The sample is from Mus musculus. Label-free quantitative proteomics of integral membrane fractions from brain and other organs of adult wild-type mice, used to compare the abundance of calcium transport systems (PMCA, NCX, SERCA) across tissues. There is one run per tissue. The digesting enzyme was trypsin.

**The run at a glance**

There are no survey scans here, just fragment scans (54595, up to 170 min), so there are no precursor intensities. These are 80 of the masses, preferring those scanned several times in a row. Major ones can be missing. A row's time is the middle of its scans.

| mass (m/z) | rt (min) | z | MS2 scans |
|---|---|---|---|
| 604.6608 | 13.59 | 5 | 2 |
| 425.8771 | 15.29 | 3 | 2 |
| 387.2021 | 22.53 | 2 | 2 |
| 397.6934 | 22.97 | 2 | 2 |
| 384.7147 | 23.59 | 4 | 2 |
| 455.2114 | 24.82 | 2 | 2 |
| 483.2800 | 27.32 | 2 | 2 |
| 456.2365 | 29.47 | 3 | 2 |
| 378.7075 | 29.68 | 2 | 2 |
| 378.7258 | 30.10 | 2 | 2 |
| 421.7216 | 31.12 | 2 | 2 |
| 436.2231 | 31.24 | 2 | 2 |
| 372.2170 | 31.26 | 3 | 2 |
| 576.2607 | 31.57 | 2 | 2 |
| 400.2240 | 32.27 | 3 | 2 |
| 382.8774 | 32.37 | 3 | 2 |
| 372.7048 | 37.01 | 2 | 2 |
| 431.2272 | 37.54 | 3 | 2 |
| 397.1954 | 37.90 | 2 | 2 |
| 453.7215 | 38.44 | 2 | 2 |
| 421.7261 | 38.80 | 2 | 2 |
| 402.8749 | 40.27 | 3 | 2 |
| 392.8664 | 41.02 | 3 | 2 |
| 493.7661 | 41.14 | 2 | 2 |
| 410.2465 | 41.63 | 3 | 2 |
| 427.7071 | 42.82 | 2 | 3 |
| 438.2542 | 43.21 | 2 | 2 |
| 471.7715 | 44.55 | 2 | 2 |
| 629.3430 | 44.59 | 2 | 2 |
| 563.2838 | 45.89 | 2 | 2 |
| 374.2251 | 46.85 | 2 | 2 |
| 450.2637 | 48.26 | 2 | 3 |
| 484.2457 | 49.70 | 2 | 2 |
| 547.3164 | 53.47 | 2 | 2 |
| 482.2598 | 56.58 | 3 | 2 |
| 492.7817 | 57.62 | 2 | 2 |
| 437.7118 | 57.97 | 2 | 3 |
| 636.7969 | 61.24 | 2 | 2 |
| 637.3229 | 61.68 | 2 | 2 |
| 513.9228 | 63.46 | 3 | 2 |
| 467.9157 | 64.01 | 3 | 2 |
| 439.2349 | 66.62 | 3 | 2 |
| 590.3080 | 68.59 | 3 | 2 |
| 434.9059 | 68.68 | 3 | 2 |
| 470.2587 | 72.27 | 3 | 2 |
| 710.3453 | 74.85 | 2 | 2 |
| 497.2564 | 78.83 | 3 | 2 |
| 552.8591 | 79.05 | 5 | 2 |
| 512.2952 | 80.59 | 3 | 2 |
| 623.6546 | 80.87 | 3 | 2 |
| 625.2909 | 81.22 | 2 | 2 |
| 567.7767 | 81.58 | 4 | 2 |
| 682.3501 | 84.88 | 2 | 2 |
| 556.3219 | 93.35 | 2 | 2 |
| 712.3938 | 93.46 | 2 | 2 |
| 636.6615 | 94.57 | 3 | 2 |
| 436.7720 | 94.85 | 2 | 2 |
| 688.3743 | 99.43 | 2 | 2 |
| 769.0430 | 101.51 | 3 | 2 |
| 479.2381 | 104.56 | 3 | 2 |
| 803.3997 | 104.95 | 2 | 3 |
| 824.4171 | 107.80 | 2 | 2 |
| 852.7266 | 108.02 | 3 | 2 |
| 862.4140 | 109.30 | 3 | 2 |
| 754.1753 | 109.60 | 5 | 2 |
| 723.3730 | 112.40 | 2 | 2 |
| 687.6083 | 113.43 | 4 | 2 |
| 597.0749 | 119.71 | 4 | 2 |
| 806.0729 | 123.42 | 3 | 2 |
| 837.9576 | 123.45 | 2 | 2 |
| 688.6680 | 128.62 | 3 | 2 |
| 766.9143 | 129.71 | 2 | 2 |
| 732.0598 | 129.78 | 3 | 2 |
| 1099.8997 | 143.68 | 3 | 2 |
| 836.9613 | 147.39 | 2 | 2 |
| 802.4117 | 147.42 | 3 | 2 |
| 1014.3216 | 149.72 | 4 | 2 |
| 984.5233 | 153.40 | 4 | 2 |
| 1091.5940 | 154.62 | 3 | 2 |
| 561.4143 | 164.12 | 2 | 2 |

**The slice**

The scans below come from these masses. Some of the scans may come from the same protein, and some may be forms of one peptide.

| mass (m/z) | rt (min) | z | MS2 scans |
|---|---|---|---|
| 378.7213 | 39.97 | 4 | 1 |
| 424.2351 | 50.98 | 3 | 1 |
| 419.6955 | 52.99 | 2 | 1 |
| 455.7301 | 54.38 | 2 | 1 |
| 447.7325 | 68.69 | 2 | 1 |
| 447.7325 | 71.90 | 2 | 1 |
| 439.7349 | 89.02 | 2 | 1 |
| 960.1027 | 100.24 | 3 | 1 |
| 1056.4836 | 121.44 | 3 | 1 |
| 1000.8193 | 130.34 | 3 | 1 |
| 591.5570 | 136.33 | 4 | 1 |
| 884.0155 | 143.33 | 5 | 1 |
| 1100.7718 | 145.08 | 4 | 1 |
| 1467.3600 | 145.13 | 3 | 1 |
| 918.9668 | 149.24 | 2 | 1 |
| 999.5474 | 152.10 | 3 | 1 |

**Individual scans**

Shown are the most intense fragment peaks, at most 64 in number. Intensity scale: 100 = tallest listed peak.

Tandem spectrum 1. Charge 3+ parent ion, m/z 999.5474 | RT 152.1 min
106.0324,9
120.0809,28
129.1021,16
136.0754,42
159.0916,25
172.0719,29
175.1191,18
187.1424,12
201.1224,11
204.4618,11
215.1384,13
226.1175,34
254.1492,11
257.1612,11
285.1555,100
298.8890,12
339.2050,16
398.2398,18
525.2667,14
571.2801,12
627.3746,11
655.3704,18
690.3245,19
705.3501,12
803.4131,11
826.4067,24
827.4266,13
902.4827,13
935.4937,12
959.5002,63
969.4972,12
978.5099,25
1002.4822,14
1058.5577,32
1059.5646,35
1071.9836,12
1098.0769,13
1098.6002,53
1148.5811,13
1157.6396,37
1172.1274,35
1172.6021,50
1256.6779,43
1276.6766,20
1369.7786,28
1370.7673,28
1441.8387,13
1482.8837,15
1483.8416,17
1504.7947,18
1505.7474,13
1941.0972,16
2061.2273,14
Putative IDs:
1. NGIITGVFPASPSSWLIVVVGVISSMHTK - strong
Fragment matches: 285.16 (b(3)), 959.50 (y(9)), 1157.64 (y(11)), 1059.56 (y(10) isotope), 1058.56 (y(10)), 172.07 (b(2)), 120.08 (imm(F)), 1369.78 (y(13)), 159.09 (imm(W)), 690.32 (y(6)), 655.37 (b(7)), 398.24 (b(4)), 129.10 (y(1)-H2O), 1482.88 (y(14)), 1098.08 (y(21)^2), 902.48 (y(8)), 803.41 (y(7)), 257.16 (a(3))

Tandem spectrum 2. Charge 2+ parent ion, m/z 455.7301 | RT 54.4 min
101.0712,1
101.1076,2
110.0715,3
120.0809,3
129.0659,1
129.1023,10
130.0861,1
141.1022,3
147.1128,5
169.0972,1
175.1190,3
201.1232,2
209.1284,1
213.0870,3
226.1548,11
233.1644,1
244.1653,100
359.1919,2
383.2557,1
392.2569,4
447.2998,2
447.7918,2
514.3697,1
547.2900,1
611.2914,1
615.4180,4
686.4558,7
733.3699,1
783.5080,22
Putative IDs:
1. IWM[Oxidation]AM[Oxidation]VK - strong
Fragment matches: 129.10 (y(1)-H2O), 147.11 (y(1)), 101.11 (imm(K)), 611.29 (y(5)), 130.09 (y(1)-NH3), 547.29 (y(5)-CH4SO), 733.37 (y(6)-CH4SO)
Likely also present: KPATLLLR, charge 2, m/z 456.31; its peaks: 175.12 (y(1)), 226.15 (b(2)), 514.37 (y(4)), 615.42 (y(5)), 686.46 (y(6)), 783.51 (y(7))

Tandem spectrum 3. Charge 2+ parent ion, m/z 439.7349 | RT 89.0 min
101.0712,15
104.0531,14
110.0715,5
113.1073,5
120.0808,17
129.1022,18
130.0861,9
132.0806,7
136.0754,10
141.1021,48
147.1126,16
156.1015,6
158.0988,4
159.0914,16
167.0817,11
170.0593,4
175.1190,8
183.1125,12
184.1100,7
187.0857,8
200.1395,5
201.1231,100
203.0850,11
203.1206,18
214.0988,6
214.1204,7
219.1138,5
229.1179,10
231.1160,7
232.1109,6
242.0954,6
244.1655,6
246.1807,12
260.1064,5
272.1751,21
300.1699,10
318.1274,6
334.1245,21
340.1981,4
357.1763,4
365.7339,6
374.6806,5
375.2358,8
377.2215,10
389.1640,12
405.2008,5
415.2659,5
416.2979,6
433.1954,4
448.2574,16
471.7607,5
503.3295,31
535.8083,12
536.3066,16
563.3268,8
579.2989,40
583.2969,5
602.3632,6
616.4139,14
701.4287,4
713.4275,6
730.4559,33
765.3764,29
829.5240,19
Putative IDs:
1. IWMAMVK - very strong
Fragment matches: 579.30 (y(5)), 765.38 (y(6)), 272.18 (a(2)), 334.12 (internal MAM), 129.10 (y(1)-H2O), 147.11 (y(1)), 159.09 (imm(W)), 448.26 (y(4)), 104.05 (imm(M)), 389.16 (internal WMA), 246.18 (y(2)), 377.22 (y(3)), 300.17 (b(2)), 130.09 (y(1)-NH3), 374.68 (y(6)-NH3^2), 433.20 (internal MAMV)

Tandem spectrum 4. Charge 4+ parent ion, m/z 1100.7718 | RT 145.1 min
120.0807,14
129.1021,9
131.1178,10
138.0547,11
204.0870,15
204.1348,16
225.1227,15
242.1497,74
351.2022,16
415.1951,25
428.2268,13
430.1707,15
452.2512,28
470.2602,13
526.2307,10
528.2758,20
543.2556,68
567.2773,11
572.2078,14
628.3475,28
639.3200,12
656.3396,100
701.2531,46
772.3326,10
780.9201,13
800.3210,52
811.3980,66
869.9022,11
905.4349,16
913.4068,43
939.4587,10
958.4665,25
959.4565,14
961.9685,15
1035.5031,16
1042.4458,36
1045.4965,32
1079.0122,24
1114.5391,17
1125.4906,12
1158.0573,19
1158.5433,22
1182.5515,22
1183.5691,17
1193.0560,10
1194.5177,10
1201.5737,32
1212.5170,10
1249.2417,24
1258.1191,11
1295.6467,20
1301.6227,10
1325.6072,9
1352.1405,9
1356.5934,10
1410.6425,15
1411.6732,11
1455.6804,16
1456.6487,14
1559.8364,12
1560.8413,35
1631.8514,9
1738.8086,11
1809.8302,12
Putative IDs:
1. LQWDIPGEC[Carbamidomethyl]QEVIETSLSSASFLANDVDLHSFPFDTFGK - very strong
Fragment matches: 656.34 (b(5)), 242.15 (b(2)), 543.26 (b(4)), 811.40 (y(7)), 701.25 (internal PGEC[Carbamidomethyl]QE), 1045.50 (y(9)), 1201.57 (y(22)^2), 452.25 (y(4)), 628.35 (a(5)), 415.20 (internal WDI), 958.47 (y(8)), 1079.01 (y(19)^2), 1182.55 (y(10)), 1295.65 (y(11)), 1158.06 (y(21)^2), 1114.54 (y(20)^2), 1035.50 (y(18)^2), 204.13 (y(2)), 905.43 (y(16)^2), 351.20 (y(3)), 1455.68 (b(12)), 961.97 (y(17)^2), 430.17 (internal QWD), 225.12 (b(2)-NH3), 120.08 (imm(F)), 428.23 (b(3)), 470.26 (internal QEVI), 639.32 (b(5)-NH3), 1809.83 (y(16)), 1738.81 (y(15)), 869.90 (y(15)^2), 567.28 (y(5)), 1258.12 (y(23)^2), 526.23 (b(4)-NH3), 1356.59 (b(11)), 1301.62 (y(24)^2), 1193.06 (y(22)-NH3^2), 939.46 (b(8)), 1352.14 (y(25)^2), 129.10 (y(1)-H2O)

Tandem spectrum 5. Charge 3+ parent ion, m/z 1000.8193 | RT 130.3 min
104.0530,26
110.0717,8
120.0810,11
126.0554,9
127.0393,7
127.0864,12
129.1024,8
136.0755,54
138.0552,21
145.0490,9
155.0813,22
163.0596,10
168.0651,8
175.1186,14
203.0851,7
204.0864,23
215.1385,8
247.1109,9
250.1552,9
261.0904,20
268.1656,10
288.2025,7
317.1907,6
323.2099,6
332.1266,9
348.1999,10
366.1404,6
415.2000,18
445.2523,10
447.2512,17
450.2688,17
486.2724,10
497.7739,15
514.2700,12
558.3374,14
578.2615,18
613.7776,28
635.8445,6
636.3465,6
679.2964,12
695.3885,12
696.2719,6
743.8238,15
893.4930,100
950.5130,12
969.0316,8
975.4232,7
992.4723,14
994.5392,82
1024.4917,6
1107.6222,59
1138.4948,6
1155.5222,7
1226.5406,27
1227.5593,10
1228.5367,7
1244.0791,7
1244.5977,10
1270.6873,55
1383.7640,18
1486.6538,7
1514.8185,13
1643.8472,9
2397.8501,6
Putative IDs:
1. GPIM[Oxidation]VNSNYYAMEMLYITPTHIQAAR - very strong
Fragment matches: 893.49 (y(8)), 994.54 (y(9)), 1107.62 (y(10)), 1270.69 (y(11)), 136.08 (imm(Y)), 1226.54 (b(11)), 104.05 (imm(M)), 155.08 (b(2)), 261.09 (internal ME), 1383.76 (y(12)), 415.20 (b(4)), 450.27 (b(5)-CH4SO), 447.25 (y(8)^2), 497.77 (y(9)^2), 175.12 (y(1)), 558.34 (y(5)), 1514.82 (y(13)), 127.09 (a(2)), 695.39 (y(6)), 514.27 (b(5)), 268.17 (b(3)), 445.25 (y(4)), 348.20 (y(6)^2), 486.27 (a(5)), 332.13 (internal AME), 250.16 (b(3)-H2O), 1643.85 (y(14)), 247.11 (internal M[Oxidation]V), 110.07 (imm(H)), 215.14 (internal IT), 1244.08 (y(21)^2), 1155.52 (b(10)), 1486.65 (b(13)), 975.42 (b(9)-NH3), 203.09 (internal AM), 1138.49 (b(10)-NH3), 636.35 (y(11)^2 isotope), 635.84 (y(11)^2), 317.19 (y(3))

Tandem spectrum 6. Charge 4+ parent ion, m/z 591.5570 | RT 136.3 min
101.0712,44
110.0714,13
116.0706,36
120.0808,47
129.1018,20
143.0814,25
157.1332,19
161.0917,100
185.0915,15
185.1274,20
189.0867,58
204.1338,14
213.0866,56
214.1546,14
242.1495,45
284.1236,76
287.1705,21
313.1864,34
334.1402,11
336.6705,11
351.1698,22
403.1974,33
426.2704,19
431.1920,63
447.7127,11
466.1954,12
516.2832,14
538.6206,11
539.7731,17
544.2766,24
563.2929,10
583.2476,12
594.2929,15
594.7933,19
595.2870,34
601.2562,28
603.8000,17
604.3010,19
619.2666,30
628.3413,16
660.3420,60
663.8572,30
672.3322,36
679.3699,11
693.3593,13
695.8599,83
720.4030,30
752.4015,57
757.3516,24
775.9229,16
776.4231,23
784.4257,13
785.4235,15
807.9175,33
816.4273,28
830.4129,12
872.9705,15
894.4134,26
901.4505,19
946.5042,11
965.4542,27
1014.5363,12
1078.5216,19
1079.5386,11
Putative IDs:
1. TSPDAFIQLALQLAHYKDM[Oxidation]GK - very strong
Fragment matches: 161.09 (a(2)), 695.86 (y(12)^2), 284.12 (internal PDA), 431.19 (internal PDAF), 660.34 (y(11)^2), 189.09 (b(2)), 752.40 (y(13)^2), 213.09 (internal PD), 120.08 (imm(F)), 242.15 (internal IQ), 101.07 (imm(Q)), 672.33 (internal PDAFIQ), 595.29 (y(10)-NH3^2), 313.19 (internal QLA), 807.92 (y(14)-NH3^2), 619.27 (b(6)), 720.40 (y(13)-CH4SO^2), 663.86 (y(12)-CH4SO^2), 816.43 (y(14)^2), 601.26 (b(6)-H2O), 965.45 (y(8)), 894.41 (y(7)), 757.35 (y(6)), 544.28 (internal PDAFI), 351.17 (y(3)), 287.17 (y(3)-CH4SO), 129.10 (y(1)-H2O), 185.13 (internal LA), 426.27 (internal IQLA), 1078.52 (y(9)), 901.45 (y(8)-CH4SO), 157.13 (internal LA-CO), 594.79 (y(10)-H2O^2), 604.30 (y(10)^2 isotope), 603.80 (y(10)^2), 539.77 (y(9)^2), 628.34 (y(11)-CH4SO^2), 185.09 (internal SP), 872.97 (y(15)^2), 594.29 (y(5)), 214.15 (internal IQ-CO), 204.13 (y(2)), 110.07 (imm(H)), 693.36 (y(18)^3), 466.20 (y(4)), 830.41 (y(7)-CH4SO), 1014.54 (y(9)-CH4SO), 334.14 (y(3)-NH3), 946.50 (y(16)^2), 447.71 (y(7)^2), 1079.54 (y(19)-NH3^2)

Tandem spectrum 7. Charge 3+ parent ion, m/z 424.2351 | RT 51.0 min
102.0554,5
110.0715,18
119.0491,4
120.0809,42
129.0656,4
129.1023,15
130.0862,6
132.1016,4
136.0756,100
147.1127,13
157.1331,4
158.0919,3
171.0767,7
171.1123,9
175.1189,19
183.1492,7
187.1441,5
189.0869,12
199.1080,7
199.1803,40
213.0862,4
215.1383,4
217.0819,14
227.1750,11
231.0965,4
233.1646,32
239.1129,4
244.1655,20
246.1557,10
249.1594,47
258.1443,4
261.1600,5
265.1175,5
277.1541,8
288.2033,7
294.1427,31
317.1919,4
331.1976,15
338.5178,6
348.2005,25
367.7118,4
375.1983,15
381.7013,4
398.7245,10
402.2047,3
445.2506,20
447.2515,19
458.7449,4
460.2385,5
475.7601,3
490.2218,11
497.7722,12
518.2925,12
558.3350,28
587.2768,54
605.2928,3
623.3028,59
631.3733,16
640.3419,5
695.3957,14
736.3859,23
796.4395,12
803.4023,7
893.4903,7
Relative to scan 5, this peptide measures about 1729.75 Da lighter. Recurring here: scan 5's y(3), y(4), y(5), y(6), y(6)^2, y(8), y(8)^2 and y(9)^2.
Putative IDs:
1. YITPTHIQAAR - very strong
Fragment matches: 136.08 (imm(Y)), 249.16 (a(2)), 558.34 (y(5)), 348.20 (y(6)^2), 445.25 (y(4)), 175.12 (y(1)), 447.25 (y(8)^2), 110.07 (imm(H)), 695.40 (y(6)), 796.44 (y(7)), 497.77 (y(9)^2), 398.72 (y(7)^2), 246.16 (y(2)), 277.15 (b(2)), 893.49 (y(8)), 317.19 (y(3)), 158.09 (y(1)-NH3)

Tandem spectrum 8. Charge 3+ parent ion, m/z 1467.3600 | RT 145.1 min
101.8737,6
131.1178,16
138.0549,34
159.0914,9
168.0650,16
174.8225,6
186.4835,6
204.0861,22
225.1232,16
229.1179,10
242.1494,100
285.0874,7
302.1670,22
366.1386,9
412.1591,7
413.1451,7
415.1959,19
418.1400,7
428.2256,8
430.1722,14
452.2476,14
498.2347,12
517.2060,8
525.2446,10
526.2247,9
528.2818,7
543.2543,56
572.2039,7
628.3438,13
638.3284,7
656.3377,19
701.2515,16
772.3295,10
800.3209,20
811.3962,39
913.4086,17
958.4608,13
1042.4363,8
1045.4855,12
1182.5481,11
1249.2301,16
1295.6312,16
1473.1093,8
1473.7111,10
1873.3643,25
The same neutral mass as scan 4, in a different charge state and at about the same time. Recurring here: scan 4's b(4), b(5), y(4), y(7), y(8), y(9), y(10) and y(11).
Putative IDs:
1. LQWDIPGEC[Carbamidomethyl]QEVIETSLSSASFLANDVDLHSFPFDTFGK - strong
Fragment matches: 242.15 (b(2)), 543.25 (b(4)), 811.40 (y(7)), 302.17 (internal TSL), 415.20 (internal WDI), 656.34 (b(5)), 1295.63 (y(11)), 701.25 (internal PGEC[Carbamidomethyl]QE), 225.12 (b(2)-NH3), 452.25 (y(4)), 430.17 (internal QWD), 628.34 (a(5)), 958.46 (y(8)), 1045.49 (y(9)), 1182.55 (y(10)), 525.24 (b(4)-H2O), 229.12 (internal DI), 526.22 (b(4)-NH3), 159.09 (imm(W)), 428.23 (b(3)), 517.21 (internal C[Carbamidomethyl]QEV), 638.33 (b(5)-H2O)

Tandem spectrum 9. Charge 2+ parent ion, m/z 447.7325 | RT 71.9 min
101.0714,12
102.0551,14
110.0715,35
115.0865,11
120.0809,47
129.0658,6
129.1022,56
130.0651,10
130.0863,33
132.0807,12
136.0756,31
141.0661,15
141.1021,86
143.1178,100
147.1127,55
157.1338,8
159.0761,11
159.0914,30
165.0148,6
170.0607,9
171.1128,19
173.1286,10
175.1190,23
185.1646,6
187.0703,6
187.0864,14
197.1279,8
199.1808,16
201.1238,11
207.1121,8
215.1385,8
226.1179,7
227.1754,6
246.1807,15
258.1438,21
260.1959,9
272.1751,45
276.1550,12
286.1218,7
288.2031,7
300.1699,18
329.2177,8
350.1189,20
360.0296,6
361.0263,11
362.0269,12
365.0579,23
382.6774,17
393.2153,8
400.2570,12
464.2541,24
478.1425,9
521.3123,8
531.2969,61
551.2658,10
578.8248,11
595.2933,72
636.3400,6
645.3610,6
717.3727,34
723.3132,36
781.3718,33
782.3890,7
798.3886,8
Relative to scan 3, this peptide measures about 16.00 Da heavier. Shared peaks include that scan's b(2), y(1) and y(2). Shifted by that mass: scan 3's y(3) to 393.22, y(4) to 464.25, y(5) to 595.29, y(6) to 781.37.
Putative IDs:
1. IWMAM[Oxidation]VK - very strong
Fragment matches: 595.29 (y(5)), 531.30 (y(5)-CH4SO), 129.10 (y(1)-H2O), 147.11 (y(1)), 272.18 (a(2)), 717.37 (y(6)-CH4SO), 781.37 (y(6)), 130.09 (y(1)-NH3), 159.09 (imm(W)), 464.25 (y(4)), 350.12 (internal MAM[Oxidation]), 300.17 (b(2)), 382.68 (y(6)-NH3^2), 246.18 (y(2)), 400.26 (y(4)-CH4SO), 393.22 (y(3)), 329.22 (y(3)-CH4SO)

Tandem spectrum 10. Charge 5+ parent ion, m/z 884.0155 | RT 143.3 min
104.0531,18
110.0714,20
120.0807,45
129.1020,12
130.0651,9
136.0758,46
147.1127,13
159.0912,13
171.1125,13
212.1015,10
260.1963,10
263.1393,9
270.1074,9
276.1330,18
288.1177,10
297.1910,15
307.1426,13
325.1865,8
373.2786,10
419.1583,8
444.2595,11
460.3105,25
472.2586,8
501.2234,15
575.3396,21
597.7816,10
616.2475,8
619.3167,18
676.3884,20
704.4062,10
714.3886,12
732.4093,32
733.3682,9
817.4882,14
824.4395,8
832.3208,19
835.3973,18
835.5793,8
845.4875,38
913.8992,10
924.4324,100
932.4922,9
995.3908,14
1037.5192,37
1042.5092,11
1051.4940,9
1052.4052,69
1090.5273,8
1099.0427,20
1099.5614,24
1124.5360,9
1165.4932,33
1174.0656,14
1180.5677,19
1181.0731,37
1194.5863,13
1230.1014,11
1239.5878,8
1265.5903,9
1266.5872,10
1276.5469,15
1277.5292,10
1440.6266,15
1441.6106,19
Putative IDs:
1. IGINAEHSWADAPIVGHLWEYVMATDVFQLGYSEDGHC[Carbamidomethyl]K - strong
Fragment matches: 1052.41 (y(9)), 136.08 (imm(Y)), 120.08 (imm(F)), 1181.07 (b(21)^2 isotope), 1165.49 (y(10)), 110.07 (imm(H)), 1099.04 (b(20)^2), 832.32 (y(7)), 1180.57 (b(21)^2), 104.05 (imm(M)), 276.13 (internal FQ), 1440.63 (y(12)), 1276.55 (y(11)-NH3), 501.22 (y(4)), 995.39 (y(8)), 147.11 (y(1)), 307.14 (y(2)), 171.11 (b(2)), 159.09 (imm(W)), 129.10 (y(1)-H2O), 1230.10 (b(22)^2), 1266.59 (b(12) isotope), 597.78 (b(11)^2), 288.12 (internal ATD), 913.90 (y(16)^2), 270.11 (internal ATD-H2O), 1265.59 (b(12)), 263.14 (internal YV), 932.49 (b(18)-H2O^2), 1090.53 (b(20)-NH3^2), 616.25 (y(5)), 419.16 (internal MATD)

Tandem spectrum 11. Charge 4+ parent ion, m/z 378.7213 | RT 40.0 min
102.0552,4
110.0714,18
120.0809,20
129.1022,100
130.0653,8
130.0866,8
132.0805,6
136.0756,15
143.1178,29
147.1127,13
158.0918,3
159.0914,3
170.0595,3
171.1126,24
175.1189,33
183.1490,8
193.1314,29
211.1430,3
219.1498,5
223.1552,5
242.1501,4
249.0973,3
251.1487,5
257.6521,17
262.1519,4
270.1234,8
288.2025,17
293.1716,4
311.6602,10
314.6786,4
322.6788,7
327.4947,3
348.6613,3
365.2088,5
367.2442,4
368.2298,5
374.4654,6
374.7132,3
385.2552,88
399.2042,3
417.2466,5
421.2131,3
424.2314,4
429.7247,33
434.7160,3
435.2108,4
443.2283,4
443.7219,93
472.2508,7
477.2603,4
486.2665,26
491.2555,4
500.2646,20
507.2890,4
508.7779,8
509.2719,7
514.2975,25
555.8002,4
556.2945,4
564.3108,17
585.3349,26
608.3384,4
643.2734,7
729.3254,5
Putative IDs:
1. RTVDREELKPIR - very strong
Fragment matches: 443.72 (b(7)^2), 385.26 (y(3)), 175.12 (y(1)), 193.13 (y(3)^2), 500.26 (b(8)^2), 564.31 (b(9)^2), 288.20 (y(2)), 472.25 (b(4)), 374.47 (p-NH3^4), 368.23 (y(3)-NH3), 435.21 (b(7)-NH3^2), 491.26 (b(8)-H2O^2), 102.06 (imm(E)), 314.68 (b(5)^2), 367.24 (y(3)-H2O), 555.80 (b(9)-NH3^2), 158.09 (y(1)-NH3), 374.71 (p-NH3^4 isotope), 434.72 (b(7)-H2O^2)

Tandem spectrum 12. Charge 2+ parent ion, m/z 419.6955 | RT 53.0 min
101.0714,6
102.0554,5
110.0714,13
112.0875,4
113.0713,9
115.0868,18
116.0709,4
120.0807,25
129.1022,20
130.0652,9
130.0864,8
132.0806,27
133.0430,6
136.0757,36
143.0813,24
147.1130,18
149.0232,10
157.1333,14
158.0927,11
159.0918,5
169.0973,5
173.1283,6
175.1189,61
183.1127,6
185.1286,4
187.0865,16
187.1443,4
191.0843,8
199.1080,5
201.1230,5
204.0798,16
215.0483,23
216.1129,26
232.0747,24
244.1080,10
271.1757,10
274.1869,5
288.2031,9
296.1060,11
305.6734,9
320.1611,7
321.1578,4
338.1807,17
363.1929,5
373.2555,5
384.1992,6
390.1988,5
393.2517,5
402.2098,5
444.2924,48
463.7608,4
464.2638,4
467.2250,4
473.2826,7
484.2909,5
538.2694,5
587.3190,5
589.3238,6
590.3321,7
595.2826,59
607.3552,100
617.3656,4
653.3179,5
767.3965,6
Putative IDs:
1. GWGAEYR - very strong
Fragment matches: 175.12 (y(1)), 595.28 (y(5)), 136.08 (imm(Y)), 216.11 (a(2)), 338.18 (y(2)), 158.09 (y(1)-NH3), 244.11 (b(2)), 159.09 (imm(W)), 102.06 (imm(E)), 321.16 (y(2)-NH3), 467.23 (y(3)), 112.09 (imm(R-NH3))

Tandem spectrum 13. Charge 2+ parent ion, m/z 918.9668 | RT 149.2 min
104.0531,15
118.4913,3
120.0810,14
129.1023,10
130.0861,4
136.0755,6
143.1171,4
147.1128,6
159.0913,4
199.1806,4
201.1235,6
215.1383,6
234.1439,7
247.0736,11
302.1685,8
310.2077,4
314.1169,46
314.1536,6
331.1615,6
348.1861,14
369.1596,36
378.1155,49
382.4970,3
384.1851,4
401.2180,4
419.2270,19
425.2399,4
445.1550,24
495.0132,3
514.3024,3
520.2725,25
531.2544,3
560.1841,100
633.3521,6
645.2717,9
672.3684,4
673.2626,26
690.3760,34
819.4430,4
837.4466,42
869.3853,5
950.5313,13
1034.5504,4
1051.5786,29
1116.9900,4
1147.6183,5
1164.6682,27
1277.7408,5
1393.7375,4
Putative IDs:
1. [Gln->pyro-Glu]-QAMMDIITLFGLTANSK - very strong
Fragment matches: 560.18 (b(5)), 378.12 (internal MMD), 314.12 (b(3)), 837.45 (y(8)), 690.38 (y(7)), 1051.58 (y(10)), 1164.67 (y(11)), 673.26 (b(6)), 520.27 (y(5)), 445.16 (b(4)), 419.23 (y(4)), 104.05 (imm(M)), 120.08 (imm(F)), 348.19 (y(3)), 950.53 (y(9)), 247.07 (internal MD), 129.10 (y(1)-H2O), 645.27 (a(6)), 234.14 (y(2)), 331.16 (y(3)-NH3), 147.11 (y(1)), 215.14 (internal IT), 633.35 (y(6)), 869.39 (b(8)-H2O), 1147.62 (y(11)-NH3), 1277.74 (y(12)), 672.37 (y(7)-H2O), 401.22 (y(4)-H2O), 130.09 (y(1)-NH3), 819.44 (y(8)-H2O), 1034.55 (y(10)-NH3)

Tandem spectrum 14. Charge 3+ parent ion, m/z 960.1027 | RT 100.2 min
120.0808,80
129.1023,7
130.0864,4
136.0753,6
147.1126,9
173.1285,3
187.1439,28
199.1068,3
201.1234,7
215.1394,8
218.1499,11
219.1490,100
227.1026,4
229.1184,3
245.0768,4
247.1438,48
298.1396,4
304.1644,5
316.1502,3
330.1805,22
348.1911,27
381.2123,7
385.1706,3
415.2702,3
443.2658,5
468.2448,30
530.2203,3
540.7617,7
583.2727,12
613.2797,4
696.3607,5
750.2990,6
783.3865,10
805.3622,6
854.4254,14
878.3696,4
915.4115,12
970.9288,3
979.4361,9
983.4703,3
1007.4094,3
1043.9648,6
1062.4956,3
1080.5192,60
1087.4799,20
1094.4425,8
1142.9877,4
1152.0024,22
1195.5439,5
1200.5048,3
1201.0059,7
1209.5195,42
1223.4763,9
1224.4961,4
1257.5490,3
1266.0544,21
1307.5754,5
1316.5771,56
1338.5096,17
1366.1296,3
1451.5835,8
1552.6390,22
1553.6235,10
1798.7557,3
Putative IDs:
1. FVTLDESEQGYREEDPEASIDSYAK - very strong
Fragment matches: 219.15 (a(2)), 120.08 (imm(F)), 1080.52 (y(10)), 1316.58 (y(23)^2), 247.14 (b(2)), 1209.52 (y(21)^2), 468.24 (y(4)), 187.14 (internal TL-CO), 348.19 (b(3)), 1152.00 (y(20)^2), 330.18 (b(3)-H2O), 1266.05 (y(22)^2), 1087.48 (y(19)^2), 854.43 (y(8)), 583.27 (y(5)), 915.41 (y(16)^2), 218.15 (y(2)), 783.39 (y(7)), 979.44 (y(17)^2), 147.11 (y(1)), 215.14 (internal TL), 381.21 (y(3)), 201.12 (y(2)-NH3), 540.76 (y(10)^2), 129.10 (y(1)-H2O), 1201.01 (y(21)-NH3^2), 1043.96 (y(18)^2), 136.08 (imm(Y)), 805.36 (y(14)^2), 1195.54 (y(11)), 696.36 (y(6)), 443.27 (b(4)-H2O), 1307.58 (y(12)-NH3), 298.14 (internal PEA), 1142.99 (y(20)-H2O^2), 227.10 (internal PE), 130.09 (y(1)-NH3), 245.08 (internal DE), 613.28 (internal PEASID), 983.47 (y(9)), 970.93 (y(17)-NH3^2), 1798.76 (b(15)), 229.12 (internal LD), 1257.55 (y(22)-NH3^2), 1200.50 (y(21)-H2O^2), 530.22 (internal REED), 316.15 (internal SID), 199.11 (internal PE-CO), 385.17 (internal PEAS)

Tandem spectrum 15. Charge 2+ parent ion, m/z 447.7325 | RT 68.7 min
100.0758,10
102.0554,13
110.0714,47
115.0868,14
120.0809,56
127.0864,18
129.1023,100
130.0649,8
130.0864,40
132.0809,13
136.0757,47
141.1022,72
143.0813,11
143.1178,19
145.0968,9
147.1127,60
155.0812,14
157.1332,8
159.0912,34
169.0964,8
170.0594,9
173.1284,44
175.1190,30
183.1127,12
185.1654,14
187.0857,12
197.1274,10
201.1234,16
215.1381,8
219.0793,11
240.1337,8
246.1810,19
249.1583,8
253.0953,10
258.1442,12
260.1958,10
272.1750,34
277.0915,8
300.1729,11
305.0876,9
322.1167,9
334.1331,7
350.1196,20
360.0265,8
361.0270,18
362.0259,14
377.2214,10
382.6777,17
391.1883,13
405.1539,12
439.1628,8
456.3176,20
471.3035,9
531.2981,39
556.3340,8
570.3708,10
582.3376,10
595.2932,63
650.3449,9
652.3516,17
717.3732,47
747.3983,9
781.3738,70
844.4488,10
Same precursor as scan 9, but 3 min earlier. A modification may sit on another residue here, which would move the fragments between the two sites. Recurring here: scan 9's b(2), y(1), y(2), y(5) and y(6).
Putative IDs:
1. IWM[Oxidation]AMVK - strong
Fragment matches: 129.10 (y(1)-H2O), 781.37 (y(6)), 595.29 (y(5)), 147.11 (y(1)), 717.37 (y(6)-CH4SO), 130.09 (y(1)-NH3), 531.30 (y(5)-CH4SO), 272.18 (a(2)), 159.09 (imm(W)), 350.12 (internal M[Oxidation]AM), 246.18 (y(2)), 382.68 (y(6)-NH3^2), 391.19 (y(6)^2), 300.17 (b(2)), 377.22 (y(3))

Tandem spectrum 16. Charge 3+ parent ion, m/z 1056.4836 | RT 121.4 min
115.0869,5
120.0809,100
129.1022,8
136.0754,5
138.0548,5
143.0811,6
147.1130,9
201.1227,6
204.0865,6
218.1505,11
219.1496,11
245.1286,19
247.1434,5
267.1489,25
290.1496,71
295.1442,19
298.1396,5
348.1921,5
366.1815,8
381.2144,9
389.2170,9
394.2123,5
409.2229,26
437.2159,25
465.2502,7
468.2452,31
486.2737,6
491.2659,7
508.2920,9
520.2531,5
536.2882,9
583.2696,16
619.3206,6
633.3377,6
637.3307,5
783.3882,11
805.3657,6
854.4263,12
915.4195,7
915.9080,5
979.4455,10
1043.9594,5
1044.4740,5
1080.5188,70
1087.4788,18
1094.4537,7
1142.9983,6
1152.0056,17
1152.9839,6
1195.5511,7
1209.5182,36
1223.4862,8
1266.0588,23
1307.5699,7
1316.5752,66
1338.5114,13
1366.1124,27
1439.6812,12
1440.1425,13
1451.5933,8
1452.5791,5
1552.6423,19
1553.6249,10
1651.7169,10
Against scan 14, the neutral mass is about 289.14 Da heavier. Recurring here: that scan's y(16)^2, y(17)^2, y(18)^2, y(19)^2, y(20)^2, y(21)^2, y(22)^2 and y(23)^2. Moved by the same mass: scan 14's b(2) to 536.29 (b(5) here), b(3) to 637.33 (b(6) here).
Putative IDs:
1. AAFFVTLDESEQGYREEDPEASIDSYAK - very strong
Fragment matches: 120.08 (imm(F)), 290.15 (b(3)), 1080.52 (y(10)), 1316.58 (y(23)^2), 1209.52 (y(21)^2), 468.25 (y(4)), 1366.11 (y(24)^2), 409.22 (a(4)), 437.22 (b(4)), 267.15 (internal FF-CO), 1266.06 (y(22)^2), 295.14 (internal FF), 1087.48 (y(19)^2), 1152.01 (y(20)^2), 583.27 (y(5)), 854.43 (y(8)), 218.15 (y(2)), 783.39 (y(7)), 219.15 (internal FV-CO), 979.45 (y(17)^2), 508.29 (a(5)), 536.29 (b(5)), 381.21 (y(3)), 147.11 (y(1)), 366.18 (internal AFF), 129.10 (y(1)-H2O), 915.42 (y(16)^2), 465.25 (internal AFFV), 1307.57 (y(12)-NH3), 1195.55 (y(11)), 143.08 (b(2)), 1143.00 (y(20)-H2O^2), 619.32 (b(6)-H2O), 201.12 (y(2)-NH3), 805.37 (y(14)^2), 115.09 (a(2)), 247.14 (internal FV), 1044.47 (b(18)^2), 136.08 (imm(Y)), 298.14 (internal PEA), 1043.96 (y(18)^2), 394.21 (internal FFV), 348.19 (internal FVT), 637.33 (b(6))

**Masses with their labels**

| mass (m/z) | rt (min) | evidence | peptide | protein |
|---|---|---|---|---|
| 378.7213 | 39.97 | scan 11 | RTVDREELKPIR | Cpt1a |
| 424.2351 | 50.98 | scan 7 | YITPTHIQAAR | Cpt1a |
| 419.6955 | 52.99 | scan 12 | GWGAEYR | Smad2 (or a close relative) |
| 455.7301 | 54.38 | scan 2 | IWM[Oxidation]AM[Oxidation]VK | Cpt1a |
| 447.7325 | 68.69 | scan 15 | IWM[Oxidation]AMVK | Cpt1a |
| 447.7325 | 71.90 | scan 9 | IWMAM[Oxidation]VK | Cpt1a |
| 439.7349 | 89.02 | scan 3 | IWMAMVK | Cpt1a |
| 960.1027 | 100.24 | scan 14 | FVTLDESEQGYREEDPEASIDSYAK | Cpt1a |
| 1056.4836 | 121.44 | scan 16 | AAFFVTLDESEQGYREEDPEASIDSYAK | Cpt1a |
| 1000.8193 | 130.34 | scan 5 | GPIM[Oxidation]VNSNYYAMEMLYITPTHIQAAR | Cpt1a |
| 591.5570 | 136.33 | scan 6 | TSPDAFIQLALQLAHYKDM[Oxidation]GK | Cpt1a |
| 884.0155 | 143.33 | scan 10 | IGINAEHSWADAPIVGHLWEYVMATDVFQLGYSEDGHC[Carbamidomethyl]K | Cpt1a |
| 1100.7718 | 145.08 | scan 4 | LQWDIPGEC[Carbamidomethyl]QEVIETSLSSASFLANDVDLHSFPFDTFGK | Cpt1a |
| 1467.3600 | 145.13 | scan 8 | LQWDIPGEC[Carbamidomethyl]QEVIETSLSSASFLANDVDLHSFPFDTFGK | Cpt1a |
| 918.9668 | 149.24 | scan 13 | [Gln->pyro-Glu]-QAMMDIITLFGLTANSK | Cpt1a |
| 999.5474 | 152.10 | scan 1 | NGIITGVFPASPSSWLIVVVGVISSMHTK | Cpt1a |

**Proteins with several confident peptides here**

- Scans 1, 2, 3, 4, 5, 6, 7, 8, 9, 10, 11, 13, 14, 15 and 16: 11 peptides of Carnitine O-palmitoyltransferase 1, liver isoform (Cpt1a, P97742). These scans cover residues 48-76, 149-155, 246-271, 284-295, 414-441, 467-505, 518-556, 564-584 and 756-772 of its 773 residues.